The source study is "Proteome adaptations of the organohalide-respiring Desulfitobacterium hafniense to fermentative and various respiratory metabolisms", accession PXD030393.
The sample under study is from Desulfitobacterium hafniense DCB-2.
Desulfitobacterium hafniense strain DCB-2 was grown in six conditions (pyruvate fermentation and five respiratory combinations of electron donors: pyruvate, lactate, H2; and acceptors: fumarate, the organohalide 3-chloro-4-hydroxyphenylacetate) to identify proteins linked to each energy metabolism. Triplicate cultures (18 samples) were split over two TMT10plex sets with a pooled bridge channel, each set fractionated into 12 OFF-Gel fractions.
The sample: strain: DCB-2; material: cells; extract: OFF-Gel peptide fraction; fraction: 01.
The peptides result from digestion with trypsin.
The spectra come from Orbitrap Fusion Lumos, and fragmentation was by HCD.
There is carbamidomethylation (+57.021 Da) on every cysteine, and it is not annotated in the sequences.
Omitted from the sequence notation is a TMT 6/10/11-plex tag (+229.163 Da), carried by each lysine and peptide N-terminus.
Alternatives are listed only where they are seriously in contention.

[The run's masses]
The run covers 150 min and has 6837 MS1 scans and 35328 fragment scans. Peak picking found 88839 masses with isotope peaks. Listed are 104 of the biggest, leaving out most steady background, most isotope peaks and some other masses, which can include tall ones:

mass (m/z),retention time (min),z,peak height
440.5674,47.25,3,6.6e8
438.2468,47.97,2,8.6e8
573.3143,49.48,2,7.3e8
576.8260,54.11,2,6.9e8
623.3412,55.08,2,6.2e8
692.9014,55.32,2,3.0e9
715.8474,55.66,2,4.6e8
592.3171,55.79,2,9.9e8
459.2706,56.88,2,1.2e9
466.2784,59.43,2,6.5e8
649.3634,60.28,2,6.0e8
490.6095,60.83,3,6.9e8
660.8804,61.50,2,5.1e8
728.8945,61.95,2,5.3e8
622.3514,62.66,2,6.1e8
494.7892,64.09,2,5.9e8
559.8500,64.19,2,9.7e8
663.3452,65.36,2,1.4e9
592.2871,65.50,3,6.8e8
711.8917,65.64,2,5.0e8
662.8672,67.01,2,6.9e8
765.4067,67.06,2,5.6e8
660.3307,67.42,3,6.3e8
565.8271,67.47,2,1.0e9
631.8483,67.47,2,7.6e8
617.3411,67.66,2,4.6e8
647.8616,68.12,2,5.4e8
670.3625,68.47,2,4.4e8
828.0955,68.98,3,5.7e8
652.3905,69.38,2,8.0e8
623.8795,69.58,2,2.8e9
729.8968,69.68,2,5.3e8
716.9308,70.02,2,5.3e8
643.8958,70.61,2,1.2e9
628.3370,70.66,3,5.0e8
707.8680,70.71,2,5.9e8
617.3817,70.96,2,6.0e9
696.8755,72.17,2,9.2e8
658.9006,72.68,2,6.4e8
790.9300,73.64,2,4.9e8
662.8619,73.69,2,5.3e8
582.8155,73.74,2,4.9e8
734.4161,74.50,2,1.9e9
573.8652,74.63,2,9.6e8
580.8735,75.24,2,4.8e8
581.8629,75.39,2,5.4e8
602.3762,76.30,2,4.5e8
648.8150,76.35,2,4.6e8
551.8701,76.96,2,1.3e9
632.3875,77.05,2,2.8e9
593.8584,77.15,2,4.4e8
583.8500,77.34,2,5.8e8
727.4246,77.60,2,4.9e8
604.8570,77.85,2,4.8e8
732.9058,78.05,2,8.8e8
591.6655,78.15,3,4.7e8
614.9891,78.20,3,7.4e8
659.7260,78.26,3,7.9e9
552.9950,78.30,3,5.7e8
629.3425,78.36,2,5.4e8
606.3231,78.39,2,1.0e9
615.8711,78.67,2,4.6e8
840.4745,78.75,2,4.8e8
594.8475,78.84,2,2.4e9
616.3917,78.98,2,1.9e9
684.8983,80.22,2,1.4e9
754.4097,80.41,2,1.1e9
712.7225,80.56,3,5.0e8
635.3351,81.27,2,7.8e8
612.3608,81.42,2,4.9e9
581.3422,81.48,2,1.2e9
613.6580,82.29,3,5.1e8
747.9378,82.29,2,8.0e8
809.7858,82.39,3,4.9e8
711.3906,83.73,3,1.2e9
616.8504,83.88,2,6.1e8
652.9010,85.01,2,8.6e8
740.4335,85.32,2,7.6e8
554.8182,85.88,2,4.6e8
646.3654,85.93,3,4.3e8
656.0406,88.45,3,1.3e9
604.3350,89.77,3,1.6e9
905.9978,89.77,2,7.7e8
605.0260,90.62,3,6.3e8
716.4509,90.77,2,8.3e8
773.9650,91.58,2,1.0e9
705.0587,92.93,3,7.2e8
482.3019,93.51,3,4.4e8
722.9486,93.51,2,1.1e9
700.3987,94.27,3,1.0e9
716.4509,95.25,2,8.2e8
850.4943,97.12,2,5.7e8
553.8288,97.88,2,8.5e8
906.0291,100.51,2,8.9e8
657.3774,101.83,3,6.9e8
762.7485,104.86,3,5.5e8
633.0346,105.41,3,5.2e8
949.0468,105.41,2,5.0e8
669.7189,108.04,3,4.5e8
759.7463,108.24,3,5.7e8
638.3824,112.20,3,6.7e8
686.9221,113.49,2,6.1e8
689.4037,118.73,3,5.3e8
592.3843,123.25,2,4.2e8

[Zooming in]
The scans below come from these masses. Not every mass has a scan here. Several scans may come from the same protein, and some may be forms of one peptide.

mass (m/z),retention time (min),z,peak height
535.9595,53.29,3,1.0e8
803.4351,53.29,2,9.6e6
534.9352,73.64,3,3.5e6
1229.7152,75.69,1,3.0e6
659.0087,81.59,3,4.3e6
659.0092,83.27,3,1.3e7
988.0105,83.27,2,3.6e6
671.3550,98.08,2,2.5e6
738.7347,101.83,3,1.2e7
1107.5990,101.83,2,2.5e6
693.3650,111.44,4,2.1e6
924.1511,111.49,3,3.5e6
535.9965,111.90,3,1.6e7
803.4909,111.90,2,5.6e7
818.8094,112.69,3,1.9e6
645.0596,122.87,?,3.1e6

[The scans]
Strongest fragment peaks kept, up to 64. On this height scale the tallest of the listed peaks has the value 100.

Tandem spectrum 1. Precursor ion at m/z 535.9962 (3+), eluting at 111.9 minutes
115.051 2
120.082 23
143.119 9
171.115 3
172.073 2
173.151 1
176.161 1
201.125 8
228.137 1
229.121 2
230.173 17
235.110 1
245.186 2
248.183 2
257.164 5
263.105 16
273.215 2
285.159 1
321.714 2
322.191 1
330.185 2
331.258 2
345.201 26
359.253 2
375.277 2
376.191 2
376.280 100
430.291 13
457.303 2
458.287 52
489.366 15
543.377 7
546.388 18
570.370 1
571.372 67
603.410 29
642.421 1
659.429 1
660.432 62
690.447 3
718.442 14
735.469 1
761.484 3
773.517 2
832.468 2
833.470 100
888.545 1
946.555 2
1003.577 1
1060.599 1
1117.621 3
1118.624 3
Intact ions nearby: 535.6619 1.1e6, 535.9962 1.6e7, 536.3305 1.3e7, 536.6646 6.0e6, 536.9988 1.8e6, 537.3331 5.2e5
Peptide: DIIFDIGGGIK, 0.99
From: NADH dehydrogenase (Quinone) (Dhaf_1397, B8FNS8)
Fragment assignments: 115.051 is int GG, 120.082 is imm. F, 143.119 is int IG-CO, 171.115 is int IG, 172.073 is int GGG, 201.125 is int DI-CO, 228.137 is int IGG, 229.121 is int DI, 230.173 is intact tag, 235.110 is int FD-CO, 245.186 is y2++, 263.105 is int FD, 285.159 is int IGGG, 345.201 is b1, 359.253 is y1-NH3, 376.191 is int IFD, 376.280 is y1, 430.291 is a2, 458.287 is b2, 489.366 is y2, 543.377 is a3, 546.388 is y3, 571.372 is b3, 603.410 is y4, 660.432 is y5, 690.447 is a4, 718.442 is b4, 773.517 is y6, 833.470 is b5, 888.545 is y7, 946.555 is b6, 1003.577 is b7, 1060.599 is b8, 1117.621 is b9, 1118.624 is b9 isotope

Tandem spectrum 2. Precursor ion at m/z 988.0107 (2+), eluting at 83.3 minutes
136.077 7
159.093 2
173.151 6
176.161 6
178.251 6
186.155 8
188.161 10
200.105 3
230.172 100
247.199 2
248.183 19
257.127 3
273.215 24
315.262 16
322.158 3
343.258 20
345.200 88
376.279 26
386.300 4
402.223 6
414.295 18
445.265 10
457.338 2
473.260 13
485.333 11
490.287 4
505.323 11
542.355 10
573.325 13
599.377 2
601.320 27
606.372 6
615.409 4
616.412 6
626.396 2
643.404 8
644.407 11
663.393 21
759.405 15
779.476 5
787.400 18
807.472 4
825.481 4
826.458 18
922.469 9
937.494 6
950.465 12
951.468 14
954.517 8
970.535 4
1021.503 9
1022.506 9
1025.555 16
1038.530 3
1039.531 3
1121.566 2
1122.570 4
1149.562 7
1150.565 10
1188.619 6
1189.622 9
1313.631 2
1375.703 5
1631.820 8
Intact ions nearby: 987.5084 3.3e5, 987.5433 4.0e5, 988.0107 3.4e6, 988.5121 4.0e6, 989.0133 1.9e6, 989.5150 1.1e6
Peptide: N[Deamidated]GAQWYAQYGTEK, 0.99
From: NADH dehydrogenase (Quinone) (Dhaf_1397, B8FNS8)
Fragment assignments: 136.077 is imm. Y, 159.093 is imm. W, 200.105 is int AQ, 230.172 is intact tag, 257.127 is int GAQ, 345.200 is b1, 376.279 is y1, 402.223 is b2, 445.265 is a3, 473.260 is b3, 505.323 is y2, 573.325 is a4, 601.320 is b4, 606.372 is y3, 663.393 is y4, 759.405 is a5, 787.400 is b5, 826.458 is y5, 922.469 is a6, 937.494 is y6-NH3, 950.465 is b6, 951.468 is b6 isotope, 954.517 is y6, 1021.503 is b7, 1022.506 is b7 isotope, 1025.555 is y7, 1121.566 is a8, 1149.562 is b8, 1150.565 is b8 isotope, 1188.619 is y8

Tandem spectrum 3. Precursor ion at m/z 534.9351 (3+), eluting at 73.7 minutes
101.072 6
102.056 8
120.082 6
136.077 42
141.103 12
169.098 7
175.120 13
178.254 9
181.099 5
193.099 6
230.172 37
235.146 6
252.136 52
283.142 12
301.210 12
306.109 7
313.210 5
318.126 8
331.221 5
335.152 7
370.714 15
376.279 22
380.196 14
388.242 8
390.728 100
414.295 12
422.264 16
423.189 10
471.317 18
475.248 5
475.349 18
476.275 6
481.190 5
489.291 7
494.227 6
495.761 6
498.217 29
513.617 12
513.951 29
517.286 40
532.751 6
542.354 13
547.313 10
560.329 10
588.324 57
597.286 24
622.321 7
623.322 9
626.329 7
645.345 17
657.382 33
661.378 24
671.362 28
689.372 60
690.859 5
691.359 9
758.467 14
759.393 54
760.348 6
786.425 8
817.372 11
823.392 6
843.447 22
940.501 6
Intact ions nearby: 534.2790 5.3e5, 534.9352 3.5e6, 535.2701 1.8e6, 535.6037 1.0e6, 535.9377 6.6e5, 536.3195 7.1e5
Peptide: AIGADEGYVYCR, 0.99
From: NADH dehydrogenase (Quinone) (Dhaf_1397, B8FNS8)
Fragment assignments: 102.056 is imm. E, 136.077 is imm. Y, 175.120 is y1, 230.172 is intact tag, 301.210 is b1, 318.126 is y2-NH3, 335.152 is y2, 414.295 is b2, 471.317 is b3, 481.190 is y3-NH3, 498.217 is y3, 542.354 is b4, 597.286 is y4, 657.382 is b5, 760.348 is y5, 786.425 is b6, 817.372 is y6, 843.447 is b7

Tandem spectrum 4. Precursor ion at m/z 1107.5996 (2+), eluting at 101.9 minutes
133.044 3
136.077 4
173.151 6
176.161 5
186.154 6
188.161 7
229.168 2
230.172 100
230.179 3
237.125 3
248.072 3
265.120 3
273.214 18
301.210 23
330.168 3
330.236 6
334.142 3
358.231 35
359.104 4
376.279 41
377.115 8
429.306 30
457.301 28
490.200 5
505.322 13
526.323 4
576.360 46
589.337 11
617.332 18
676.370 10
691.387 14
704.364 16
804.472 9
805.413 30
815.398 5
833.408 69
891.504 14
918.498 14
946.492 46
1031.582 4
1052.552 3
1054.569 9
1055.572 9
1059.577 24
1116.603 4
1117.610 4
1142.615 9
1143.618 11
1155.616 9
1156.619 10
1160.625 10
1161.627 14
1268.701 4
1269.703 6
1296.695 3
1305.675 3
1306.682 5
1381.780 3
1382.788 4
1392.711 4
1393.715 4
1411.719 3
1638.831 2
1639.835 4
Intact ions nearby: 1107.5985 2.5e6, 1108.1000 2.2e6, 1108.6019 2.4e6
Peptide: AGVCSELLTYSIDAEK, 0.99
From: NADH dehydrogenase (Quinone) (Dhaf_1397, B8FNS8)
Fragment assignments: 133.044 is imm. C(cam), 136.077 is imm. Y, 230.172 is intact tag, 237.125 is int TY-CO, 248.072 is int CS, 265.120 is int TY, 273.214 is a1, 301.210 is b1, 330.168 is int SEL, 330.236 is a2, 358.231 is b2, 359.104 is int CSE-H2O, 376.279 is y1, 377.115 is int CSE, 429.306 is a3, 457.301 is b3, 490.200 is int CSEL, 505.322 is y2, 576.360 is y3, 589.337 is a4, 617.332 is b4, 676.370 is a5, 691.387 is y4, 704.364 is b5, 804.472 is y5, 805.413 is a6, 815.398 is b6-H2O, 833.408 is b6, 891.504 is y6, 918.498 is a7, 946.492 is b7, 1031.582 is a8, 1054.569 is y7, 1055.572 is y7 isotope, 1059.577 is b8, 1142.615 is b9-H2O, 1143.618 is b9-H2O isotope, 1155.616 is y8, 1156.619 is y8 isotope, 1160.625 is b9, 1161.627 is b9 isotope, 1268.701 is y9, 1305.675 is b10-H2O, 1381.780 is y10, 1382.788 is y10 isotope, 1392.711 is b11-H2O, 1393.715 is b11-H2O isotope, 1638.831 is b13, 1639.835 is b13 isotope

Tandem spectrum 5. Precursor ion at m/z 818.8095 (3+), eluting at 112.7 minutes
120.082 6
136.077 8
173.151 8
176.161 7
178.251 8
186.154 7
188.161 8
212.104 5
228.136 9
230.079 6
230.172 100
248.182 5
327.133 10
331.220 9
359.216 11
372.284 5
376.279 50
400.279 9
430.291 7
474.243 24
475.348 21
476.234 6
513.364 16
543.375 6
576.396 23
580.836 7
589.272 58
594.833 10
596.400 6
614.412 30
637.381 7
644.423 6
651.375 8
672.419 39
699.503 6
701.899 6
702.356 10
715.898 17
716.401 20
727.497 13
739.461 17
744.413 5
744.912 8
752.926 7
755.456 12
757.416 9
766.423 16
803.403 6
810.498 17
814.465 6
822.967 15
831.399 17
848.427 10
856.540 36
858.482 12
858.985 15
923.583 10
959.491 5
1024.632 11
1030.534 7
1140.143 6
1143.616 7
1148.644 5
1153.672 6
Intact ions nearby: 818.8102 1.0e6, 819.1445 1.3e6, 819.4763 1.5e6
Peptide: EDDIEKLETLAYTVK, 0.99
From: NADH dehydrogenase (Quinone) (Dhaf_1397, B8FNS8)
Fragment assignments: 136.077 is imm. Y, 230.172 is intact tag, 331.220 is a1, 359.216 is b1, 376.279 is y1, 474.243 is b2, 475.348 is y2, 576.396 is y3, 589.272 is b3, 594.833 is b6++, 651.375 is b7++, 702.356 is b4, 715.898 is b8++, 716.401 is b8++ isotope, 739.461 is y4, 757.416 is b9-H2O++, 766.423 is b9++, 803.403 is a5, 810.498 is y5, 822.967 is b10++, 831.399 is b5, 858.482 is b11++, 858.985 is b11++ isotope, 923.583 is y6, 1024.632 is y7, 1153.672 is y8

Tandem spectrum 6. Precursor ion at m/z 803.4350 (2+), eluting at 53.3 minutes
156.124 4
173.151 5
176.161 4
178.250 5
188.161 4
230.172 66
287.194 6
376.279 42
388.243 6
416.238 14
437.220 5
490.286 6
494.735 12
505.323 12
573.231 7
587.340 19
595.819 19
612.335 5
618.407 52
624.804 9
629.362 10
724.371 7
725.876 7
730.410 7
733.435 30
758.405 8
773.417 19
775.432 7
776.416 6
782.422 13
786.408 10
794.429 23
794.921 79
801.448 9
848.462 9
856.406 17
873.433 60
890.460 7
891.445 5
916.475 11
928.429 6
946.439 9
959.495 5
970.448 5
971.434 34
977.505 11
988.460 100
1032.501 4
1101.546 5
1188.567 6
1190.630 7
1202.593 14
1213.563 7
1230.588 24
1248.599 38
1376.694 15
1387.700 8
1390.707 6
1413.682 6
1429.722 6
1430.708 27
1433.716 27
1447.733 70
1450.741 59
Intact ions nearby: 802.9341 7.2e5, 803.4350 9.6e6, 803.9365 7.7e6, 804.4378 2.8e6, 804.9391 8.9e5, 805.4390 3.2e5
Peptide: GEGREDDIEK, 0.99
From: NADH dehydrogenase (Quinone) (Dhaf_1397, B8FNS8)
Fragment assignments: 230.172 is intact tag, 287.194 is b1, 376.279 is y1, 388.243 is a2, 416.238 is b2, 437.220 is b6++, 494.735 is b7++, 505.323 is y2, 595.819 is y8++, 612.335 is b4-NH3, 618.407 is y3, 629.362 is b4, 730.410 is a5, 733.435 is y4, 758.405 is b5, 794.429 is prec-H2O++, 794.921 is prec-NH3++, 848.462 is y5, 856.406 is b6-NH3, 873.433 is b6, 959.495 is y6-H2O, 970.448 is b7-H2O, 971.434 is b7-NH3, 977.505 is y6, 988.460 is b7, 1101.546 is b8, 1190.630 is y8, 1202.593 is a9, 1213.563 is b9-NH3, 1230.588 is b9

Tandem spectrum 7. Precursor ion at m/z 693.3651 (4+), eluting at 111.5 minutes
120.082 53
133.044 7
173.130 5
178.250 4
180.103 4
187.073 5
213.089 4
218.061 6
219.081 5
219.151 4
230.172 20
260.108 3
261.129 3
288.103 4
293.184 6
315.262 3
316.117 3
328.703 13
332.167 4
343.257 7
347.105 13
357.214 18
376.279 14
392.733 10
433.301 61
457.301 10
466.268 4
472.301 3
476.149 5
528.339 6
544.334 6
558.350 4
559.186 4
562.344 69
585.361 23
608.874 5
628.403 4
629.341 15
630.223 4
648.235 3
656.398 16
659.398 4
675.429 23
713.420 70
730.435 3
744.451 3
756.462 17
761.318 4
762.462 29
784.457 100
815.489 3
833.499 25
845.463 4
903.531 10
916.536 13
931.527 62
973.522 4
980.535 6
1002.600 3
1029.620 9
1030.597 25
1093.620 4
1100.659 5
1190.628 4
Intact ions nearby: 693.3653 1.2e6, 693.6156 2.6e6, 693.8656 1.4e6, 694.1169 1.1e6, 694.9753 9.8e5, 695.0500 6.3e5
Peptide: INAGAGAFVCGEETALM[Oxidation]ASIEGK, 0.99
From: NADH dehydrogenase (Quinone) (Dhaf_1397, B8FNS8)
Fragment assignments: 120.082 is imm. F, 133.044 is imm. C(cam), 187.073 is int GE, 218.061 is int CG, 219.081 is int M[Oxidation]A, 230.172 is intact tag, 260.108 is int VC, 261.129 is int LM[Oxidation], 315.262 is a1, 316.117 is int GEE, 332.167 is int ALM[Oxidation], 343.257 is b1, 347.105 is int CGE, 376.279 is y1, 433.301 is y2, 457.301 is b2, 476.149 is int CGEE, 528.339 is b3, 544.334 is y3-H2O, 562.344 is y3, 585.361 is b4, 628.403 is a5, 656.398 is b5, 675.429 is y4, 713.420 is b6, 744.451 is y5-H2O, 756.462 is a7, 762.462 is y5, 784.457 is b7, 815.489 is y6-H2O, 833.499 is y6, 903.531 is a8, 916.536 is y7-CH4SO, 931.527 is b8, 980.535 is y7, 1002.600 is a9, 1029.620 is y8-CH4SO, 1030.597 is b9, 1093.620 is y8, 1100.659 is y9-CH4SO, 1190.628 is b10

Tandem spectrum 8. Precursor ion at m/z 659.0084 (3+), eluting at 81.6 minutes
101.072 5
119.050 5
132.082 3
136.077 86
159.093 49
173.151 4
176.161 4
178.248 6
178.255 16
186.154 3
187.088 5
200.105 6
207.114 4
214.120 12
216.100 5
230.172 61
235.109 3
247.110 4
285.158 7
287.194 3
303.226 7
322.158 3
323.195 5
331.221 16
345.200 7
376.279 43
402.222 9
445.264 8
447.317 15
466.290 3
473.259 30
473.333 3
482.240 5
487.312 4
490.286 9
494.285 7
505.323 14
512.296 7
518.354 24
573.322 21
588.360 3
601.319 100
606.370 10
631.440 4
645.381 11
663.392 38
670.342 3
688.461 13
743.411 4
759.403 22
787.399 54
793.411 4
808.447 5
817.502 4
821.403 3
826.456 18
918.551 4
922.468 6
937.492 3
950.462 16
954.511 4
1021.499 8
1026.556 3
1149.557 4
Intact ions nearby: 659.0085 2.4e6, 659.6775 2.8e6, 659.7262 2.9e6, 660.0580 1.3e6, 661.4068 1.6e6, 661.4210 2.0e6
The same neutral mass as scan 2, in a different charge state, but 2 min earlier. Recurring here: that scan's b7, b8, y1, y2, y3, y4, y5 and y6.
Peptide: N[Deamidated]GAQWYAQYGTEK, 0.99
From: NADH dehydrogenase (Quinone) (Dhaf_1397, B8FNS8)
Fragment assignments: 101.072 is imm. Q, 136.077 is imm. Y, 159.093 is imm. W, 200.105 is int AQ, 207.114 is int YA-CO, 230.172 is intact tag, 235.109 is int YA, 323.195 is y4-H2O++, 345.200 is b1, 376.279 is y1, 402.222 is b2, 445.264 is a3, 473.259 is b3, 487.312 is y2-H2O, 505.323 is y2, 573.322 is a4, 588.360 is y3-H2O, 601.319 is b4, 606.370 is y3, 645.381 is y4-H2O, 663.392 is y4, 759.403 is a5, 787.399 is b5, 808.447 is y5-H2O, 826.456 is y5, 922.468 is a6, 937.492 is y6-NH3, 950.462 is b6, 954.511 is y6, 1021.499 is b7, 1149.557 is b8

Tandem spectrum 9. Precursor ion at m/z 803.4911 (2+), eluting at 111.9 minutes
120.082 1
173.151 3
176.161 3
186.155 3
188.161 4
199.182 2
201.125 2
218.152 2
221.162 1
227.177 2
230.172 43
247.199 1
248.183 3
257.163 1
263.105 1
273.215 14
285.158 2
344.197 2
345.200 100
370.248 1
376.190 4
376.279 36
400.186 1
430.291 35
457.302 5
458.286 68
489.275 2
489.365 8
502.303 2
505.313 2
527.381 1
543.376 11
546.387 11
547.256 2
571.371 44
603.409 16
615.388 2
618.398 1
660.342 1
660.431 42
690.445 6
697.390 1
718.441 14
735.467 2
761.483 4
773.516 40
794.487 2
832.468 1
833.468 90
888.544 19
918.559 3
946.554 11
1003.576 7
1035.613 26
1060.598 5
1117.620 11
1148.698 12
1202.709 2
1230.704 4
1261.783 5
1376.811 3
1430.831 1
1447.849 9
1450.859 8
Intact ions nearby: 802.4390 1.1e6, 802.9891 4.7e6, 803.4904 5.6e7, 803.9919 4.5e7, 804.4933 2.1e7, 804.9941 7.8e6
Same neutral mass as scan 1, in a different charge state and at about the same time. Recurring here: that scan's b9, y1, y2, y3, y4, y5, y6 and y7.
Peptide: DIIFDIGGGIK, 0.99
From: NADH dehydrogenase (Quinone) (Dhaf_1397, B8FNS8)
Fragment assignments: 120.082 is imm. F, 199.182 is int II-CO, 227.177 is int II, 230.172 is intact tag, 263.105 is int FD, 285.158 is int IGGG, 345.200 is b1, 376.190 is int IFD, 376.279 is y1, 430.291 is a2, 458.286 is b2, 489.275 is int IIFD, 489.365 is y2, 543.376 is a3, 546.387 is y3, 571.371 is b3, 603.409 is y4, 660.431 is y5, 690.445 is a4, 718.441 is b4, 773.516 is y6, 794.487 is prec-H2O++, 833.468 is b5, 888.544 is y7, 918.559 is a6, 946.554 is b6, 1003.576 is b7, 1035.613 is y8, 1060.598 is b8, 1117.620 is b9, 1148.698 is y9, 1202.709 is a10, 1230.704 is b10, 1261.783 is y10

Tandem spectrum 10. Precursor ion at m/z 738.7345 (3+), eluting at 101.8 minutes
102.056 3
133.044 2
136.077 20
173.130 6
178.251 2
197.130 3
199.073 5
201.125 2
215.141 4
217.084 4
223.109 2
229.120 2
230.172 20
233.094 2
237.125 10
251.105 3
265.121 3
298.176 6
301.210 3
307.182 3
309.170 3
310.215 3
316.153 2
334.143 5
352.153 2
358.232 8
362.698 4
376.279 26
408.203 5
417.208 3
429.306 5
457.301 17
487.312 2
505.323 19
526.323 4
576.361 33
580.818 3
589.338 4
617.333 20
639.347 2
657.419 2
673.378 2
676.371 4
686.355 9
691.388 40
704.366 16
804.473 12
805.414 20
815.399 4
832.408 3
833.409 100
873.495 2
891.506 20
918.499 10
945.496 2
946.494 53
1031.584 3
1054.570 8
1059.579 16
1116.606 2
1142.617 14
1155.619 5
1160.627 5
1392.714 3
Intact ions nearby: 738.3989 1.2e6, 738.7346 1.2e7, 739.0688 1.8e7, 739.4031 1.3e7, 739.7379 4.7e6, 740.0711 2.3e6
The same neutral mass as scan 4, at another charge and at about the same time. The peaks in common include scan 4's y1, y2, y3, y4, y5, y6, y7 and y8.
Peptide: AGVCSELLTYSIDAEK, 0.99
From: NADH dehydrogenase (Quinone) (Dhaf_1397, B8FNS8)
Fragment assignments: 102.056 is imm. E, 133.044 is imm. C(cam), 136.077 is imm. Y, 173.130 is int SI-CO, 197.130 is int LT-H2O, 199.073 is int SE-H2O, 201.125 is int SI, 215.141 is int LT, 217.084 is int SE, 223.109 is int YS-CO, 229.120 is int ID, 230.172 is intact tag, 233.094 is int YS-H2O, 237.125 is int TY-CO, 251.105 is int YS, 265.121 is int TY, 301.210 is b1, 316.153 is int SID, 334.143 is int TYS-H2O, 352.153 is int TYS, 358.232 is b2, 376.279 is y1, 429.306 is a3, 457.301 is b3, 487.312 is y2-H2O, 505.323 is y2, 576.361 is y3, 589.338 is a4, 617.333 is b4, 673.378 is y4-H2O, 676.371 is a5, 686.355 is b5-H2O, 691.388 is y4, 704.366 is b5, 804.473 is y5, 805.414 is a6, 815.399 is b6-H2O, 833.409 is b6, 873.495 is y6-H2O, 891.506 is y6, 918.499 is a7, 946.494 is b7, 1031.584 is a8, 1054.570 is y7, 1059.579 is b8, 1142.617 is b9-H2O, 1155.619 is y8, 1160.627 is b9, 1392.714 is b11-H2O

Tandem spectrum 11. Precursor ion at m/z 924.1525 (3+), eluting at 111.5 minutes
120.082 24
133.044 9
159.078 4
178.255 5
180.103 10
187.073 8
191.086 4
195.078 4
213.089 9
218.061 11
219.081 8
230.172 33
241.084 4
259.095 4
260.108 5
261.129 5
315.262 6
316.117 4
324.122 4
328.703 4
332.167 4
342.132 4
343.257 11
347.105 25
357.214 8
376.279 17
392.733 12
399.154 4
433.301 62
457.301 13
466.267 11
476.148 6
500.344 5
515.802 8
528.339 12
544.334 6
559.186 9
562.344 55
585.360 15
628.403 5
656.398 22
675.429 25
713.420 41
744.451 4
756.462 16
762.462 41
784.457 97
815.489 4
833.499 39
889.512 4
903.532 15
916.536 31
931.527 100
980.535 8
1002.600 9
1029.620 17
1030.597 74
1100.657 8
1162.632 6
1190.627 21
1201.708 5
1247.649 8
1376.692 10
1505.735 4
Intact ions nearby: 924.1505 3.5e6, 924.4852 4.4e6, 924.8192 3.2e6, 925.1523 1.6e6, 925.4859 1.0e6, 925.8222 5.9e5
The same neutral mass as scan 7, in a different charge state and at about the same time. The peaks in common include scan 7's b10, y1, y2, y3, y4, y5, y6 and y7.
Peptide: INAGAGAFVCGEETALM[Oxidation]ASIEGK, 0.99
From: NADH dehydrogenase (Quinone) (Dhaf_1397, B8FNS8)
Fragment assignments: 120.082 is imm. F, 133.044 is imm. C(cam), 159.078 is int AS, 187.073 is int GE, 191.086 is int M[Oxidation]A-CO, 218.061 is int CG, 219.081 is int M[Oxidation]A, 230.172 is intact tag, 241.084 is int EE-H2O, 259.095 is int EE, 260.108 is int VC, 261.129 is int LM[Oxidation], 315.262 is a1, 316.117 is int GEE, 332.167 is int ALM[Oxidation], 343.257 is b1, 347.105 is int CGE, 376.279 is y1, 433.301 is y2, 457.301 is b2, 476.148 is int CGEE, 500.344 is a3, 528.339 is b3, 544.334 is y3-H2O, 562.344 is y3, 585.360 is b4, 628.403 is a5, 656.398 is b5, 675.429 is y4, 713.420 is b6, 744.451 is y5-H2O, 756.462 is a7, 762.462 is y5, 784.457 is b7, 815.489 is y6-H2O, 833.499 is y6, 903.532 is a8, 916.536 is y7-CH4SO, 931.527 is b8, 980.535 is y7, 1002.600 is a9, 1029.620 is y8-CH4SO, 1030.597 is b9, 1100.657 is y9-CH4SO, 1162.632 is a10, 1190.627 is b10, 1201.708 is y10-CH4SO, 1247.649 is b11, 1376.692 is b12, 1505.735 is b13

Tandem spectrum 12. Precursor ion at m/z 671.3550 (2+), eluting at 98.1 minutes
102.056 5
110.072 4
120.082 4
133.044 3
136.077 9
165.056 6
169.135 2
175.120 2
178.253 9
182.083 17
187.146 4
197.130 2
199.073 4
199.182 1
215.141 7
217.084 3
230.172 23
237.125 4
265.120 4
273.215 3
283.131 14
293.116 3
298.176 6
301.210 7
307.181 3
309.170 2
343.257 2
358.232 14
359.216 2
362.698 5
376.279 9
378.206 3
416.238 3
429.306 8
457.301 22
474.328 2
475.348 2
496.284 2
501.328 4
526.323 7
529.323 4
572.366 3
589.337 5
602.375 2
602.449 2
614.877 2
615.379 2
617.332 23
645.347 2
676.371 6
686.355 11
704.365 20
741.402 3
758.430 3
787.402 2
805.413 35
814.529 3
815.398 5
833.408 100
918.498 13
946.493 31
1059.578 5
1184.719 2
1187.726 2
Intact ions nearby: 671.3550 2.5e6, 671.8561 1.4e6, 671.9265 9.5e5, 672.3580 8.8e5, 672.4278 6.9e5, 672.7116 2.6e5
Compared with scan 10, this peptide measures about 872.49 Da lighter. The peaks in common include that scan's b1, b2, b3, b4, b5, b6, b7 and b8. Shifted by that mass: that scan's y7 to 182.083 (y1 here), y8 to 283.131 (y2 here).
Peptide: AGVCSELLTY, 0.99
From: NADH dehydrogenase (Quinone) (Dhaf_1397, B8FNS8)
Fragment assignments: 102.056 is imm. E, 133.044 is imm. C(cam), 136.077 is imm. Y, 182.083 is y1, 187.146 is int LT-CO, 197.130 is int LT-H2O, 199.073 is int SE-H2O, 215.141 is int LT, 217.084 is int SE, 230.172 is intact tag, 265.120 is y2-H2O, 273.215 is a1, 283.131 is y2, 301.210 is b1, 358.232 is b2, 378.206 is y3-H2O, 429.306 is a3, 457.301 is b3, 589.337 is a4, 617.332 is b4, 676.371 is a5, 686.355 is b5-H2O, 704.365 is b5, 805.413 is a6, 815.398 is b6-H2O, 833.408 is b6, 918.498 is a7, 946.493 is b7, 1059.578 is b8

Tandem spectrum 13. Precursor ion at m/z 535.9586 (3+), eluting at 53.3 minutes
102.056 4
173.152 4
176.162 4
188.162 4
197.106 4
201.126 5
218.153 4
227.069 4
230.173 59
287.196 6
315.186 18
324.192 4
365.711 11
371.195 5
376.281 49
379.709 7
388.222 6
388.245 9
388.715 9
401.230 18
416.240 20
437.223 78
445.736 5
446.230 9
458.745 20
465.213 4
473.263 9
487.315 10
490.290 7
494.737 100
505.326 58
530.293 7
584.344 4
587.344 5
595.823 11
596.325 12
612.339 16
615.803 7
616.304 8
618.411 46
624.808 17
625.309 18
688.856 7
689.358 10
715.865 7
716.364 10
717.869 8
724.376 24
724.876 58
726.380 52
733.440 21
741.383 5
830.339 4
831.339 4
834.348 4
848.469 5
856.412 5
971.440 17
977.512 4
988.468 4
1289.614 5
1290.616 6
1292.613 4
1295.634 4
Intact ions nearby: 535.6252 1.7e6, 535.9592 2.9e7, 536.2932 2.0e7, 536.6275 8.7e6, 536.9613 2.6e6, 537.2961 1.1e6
The same neutral mass as scan 6, in a different charge state and at about the same time. Shared peaks include that scan's b7++, y1, y2, y3, y4, y5, y6 and y8++.
Peptide: GEGREDDIEK, 0.99
From: NADH dehydrogenase (Quinone) (Dhaf_1397, B8FNS8)
Fragment assignments: 102.056 is imm. E, 230.173 is intact tag, 287.196 is b1, 315.186 is b4++, 371.195 is b5-NH3++, 376.281 is y1, 379.709 is b5++, 388.245 is a2, 416.240 is b2, 437.223 is b6++, 473.263 is b3, 487.315 is y2-H2O, 494.737 is b7++, 505.326 is y2, 595.823 is y8++, 596.325 is y8++ isotope, 612.339 is b4-NH3, 615.803 is b9++, 616.304 is b9++ isotope, 618.411 is y3, 733.440 is y4, 741.383 is b5-NH3, 848.469 is y5, 856.412 is b6-NH3, 971.440 is b7-NH3, 977.512 is y6, 988.468 is b7

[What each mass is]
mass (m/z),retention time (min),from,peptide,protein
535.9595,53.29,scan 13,GEGREDDIEK,NADH dehydrogenase (Quinone) (B8FNS8)
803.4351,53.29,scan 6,GEGREDDIEK,NADH dehydrogenase (Quinone) (B8FNS8)
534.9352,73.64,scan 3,AIGADEGYVYCR,NADH dehydrogenase (Quinone) (B8FNS8)
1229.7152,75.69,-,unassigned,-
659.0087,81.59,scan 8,N[Deamidated]GAQWYAQYGTEK,NADH dehydrogenase (Quinone) (B8FNS8)
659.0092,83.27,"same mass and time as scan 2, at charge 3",N[Deamidated]GAQWYAQYGTEK,NADH dehydrogenase (Quinone) (B8FNS8)
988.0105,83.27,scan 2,N[Deamidated]GAQWYAQYGTEK,NADH dehydrogenase (Quinone) (B8FNS8)
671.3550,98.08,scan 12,AGVCSELLTY,NADH dehydrogenase (Quinone) (B8FNS8)
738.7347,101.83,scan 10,AGVCSELLTYSIDAEK,NADH dehydrogenase (Quinone) (B8FNS8)
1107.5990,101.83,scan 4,AGVCSELLTYSIDAEK,NADH dehydrogenase (Quinone) (B8FNS8)
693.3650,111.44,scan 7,INAGAGAFVCGEETALM[Oxidation]ASIEGK,NADH dehydrogenase (Quinone) (B8FNS8)
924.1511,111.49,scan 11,INAGAGAFVCGEETALM[Oxidation]ASIEGK,NADH dehydrogenase (Quinone) (B8FNS8)
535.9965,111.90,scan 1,DIIFDIGGGIK,NADH dehydrogenase (Quinone) (B8FNS8)
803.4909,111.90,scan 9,DIIFDIGGGIK,NADH dehydrogenase (Quinone) (B8FNS8)
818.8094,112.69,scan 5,EDDIEKLETLAYTVK,NADH dehydrogenase (Quinone) (B8FNS8)
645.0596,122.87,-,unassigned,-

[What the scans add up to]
- Scans 1, 2, 3, 4, 5, 6, 7, 8, 9, 10, 11, 12 and 13: 8 peptides of NADH dehydrogenase (Quinone) (Dhaf_1397, B8FNS8). These scans cover residues 226-237, 275-297, 335-347, 376-386, 478-496 and 533-548 of its 597 residues.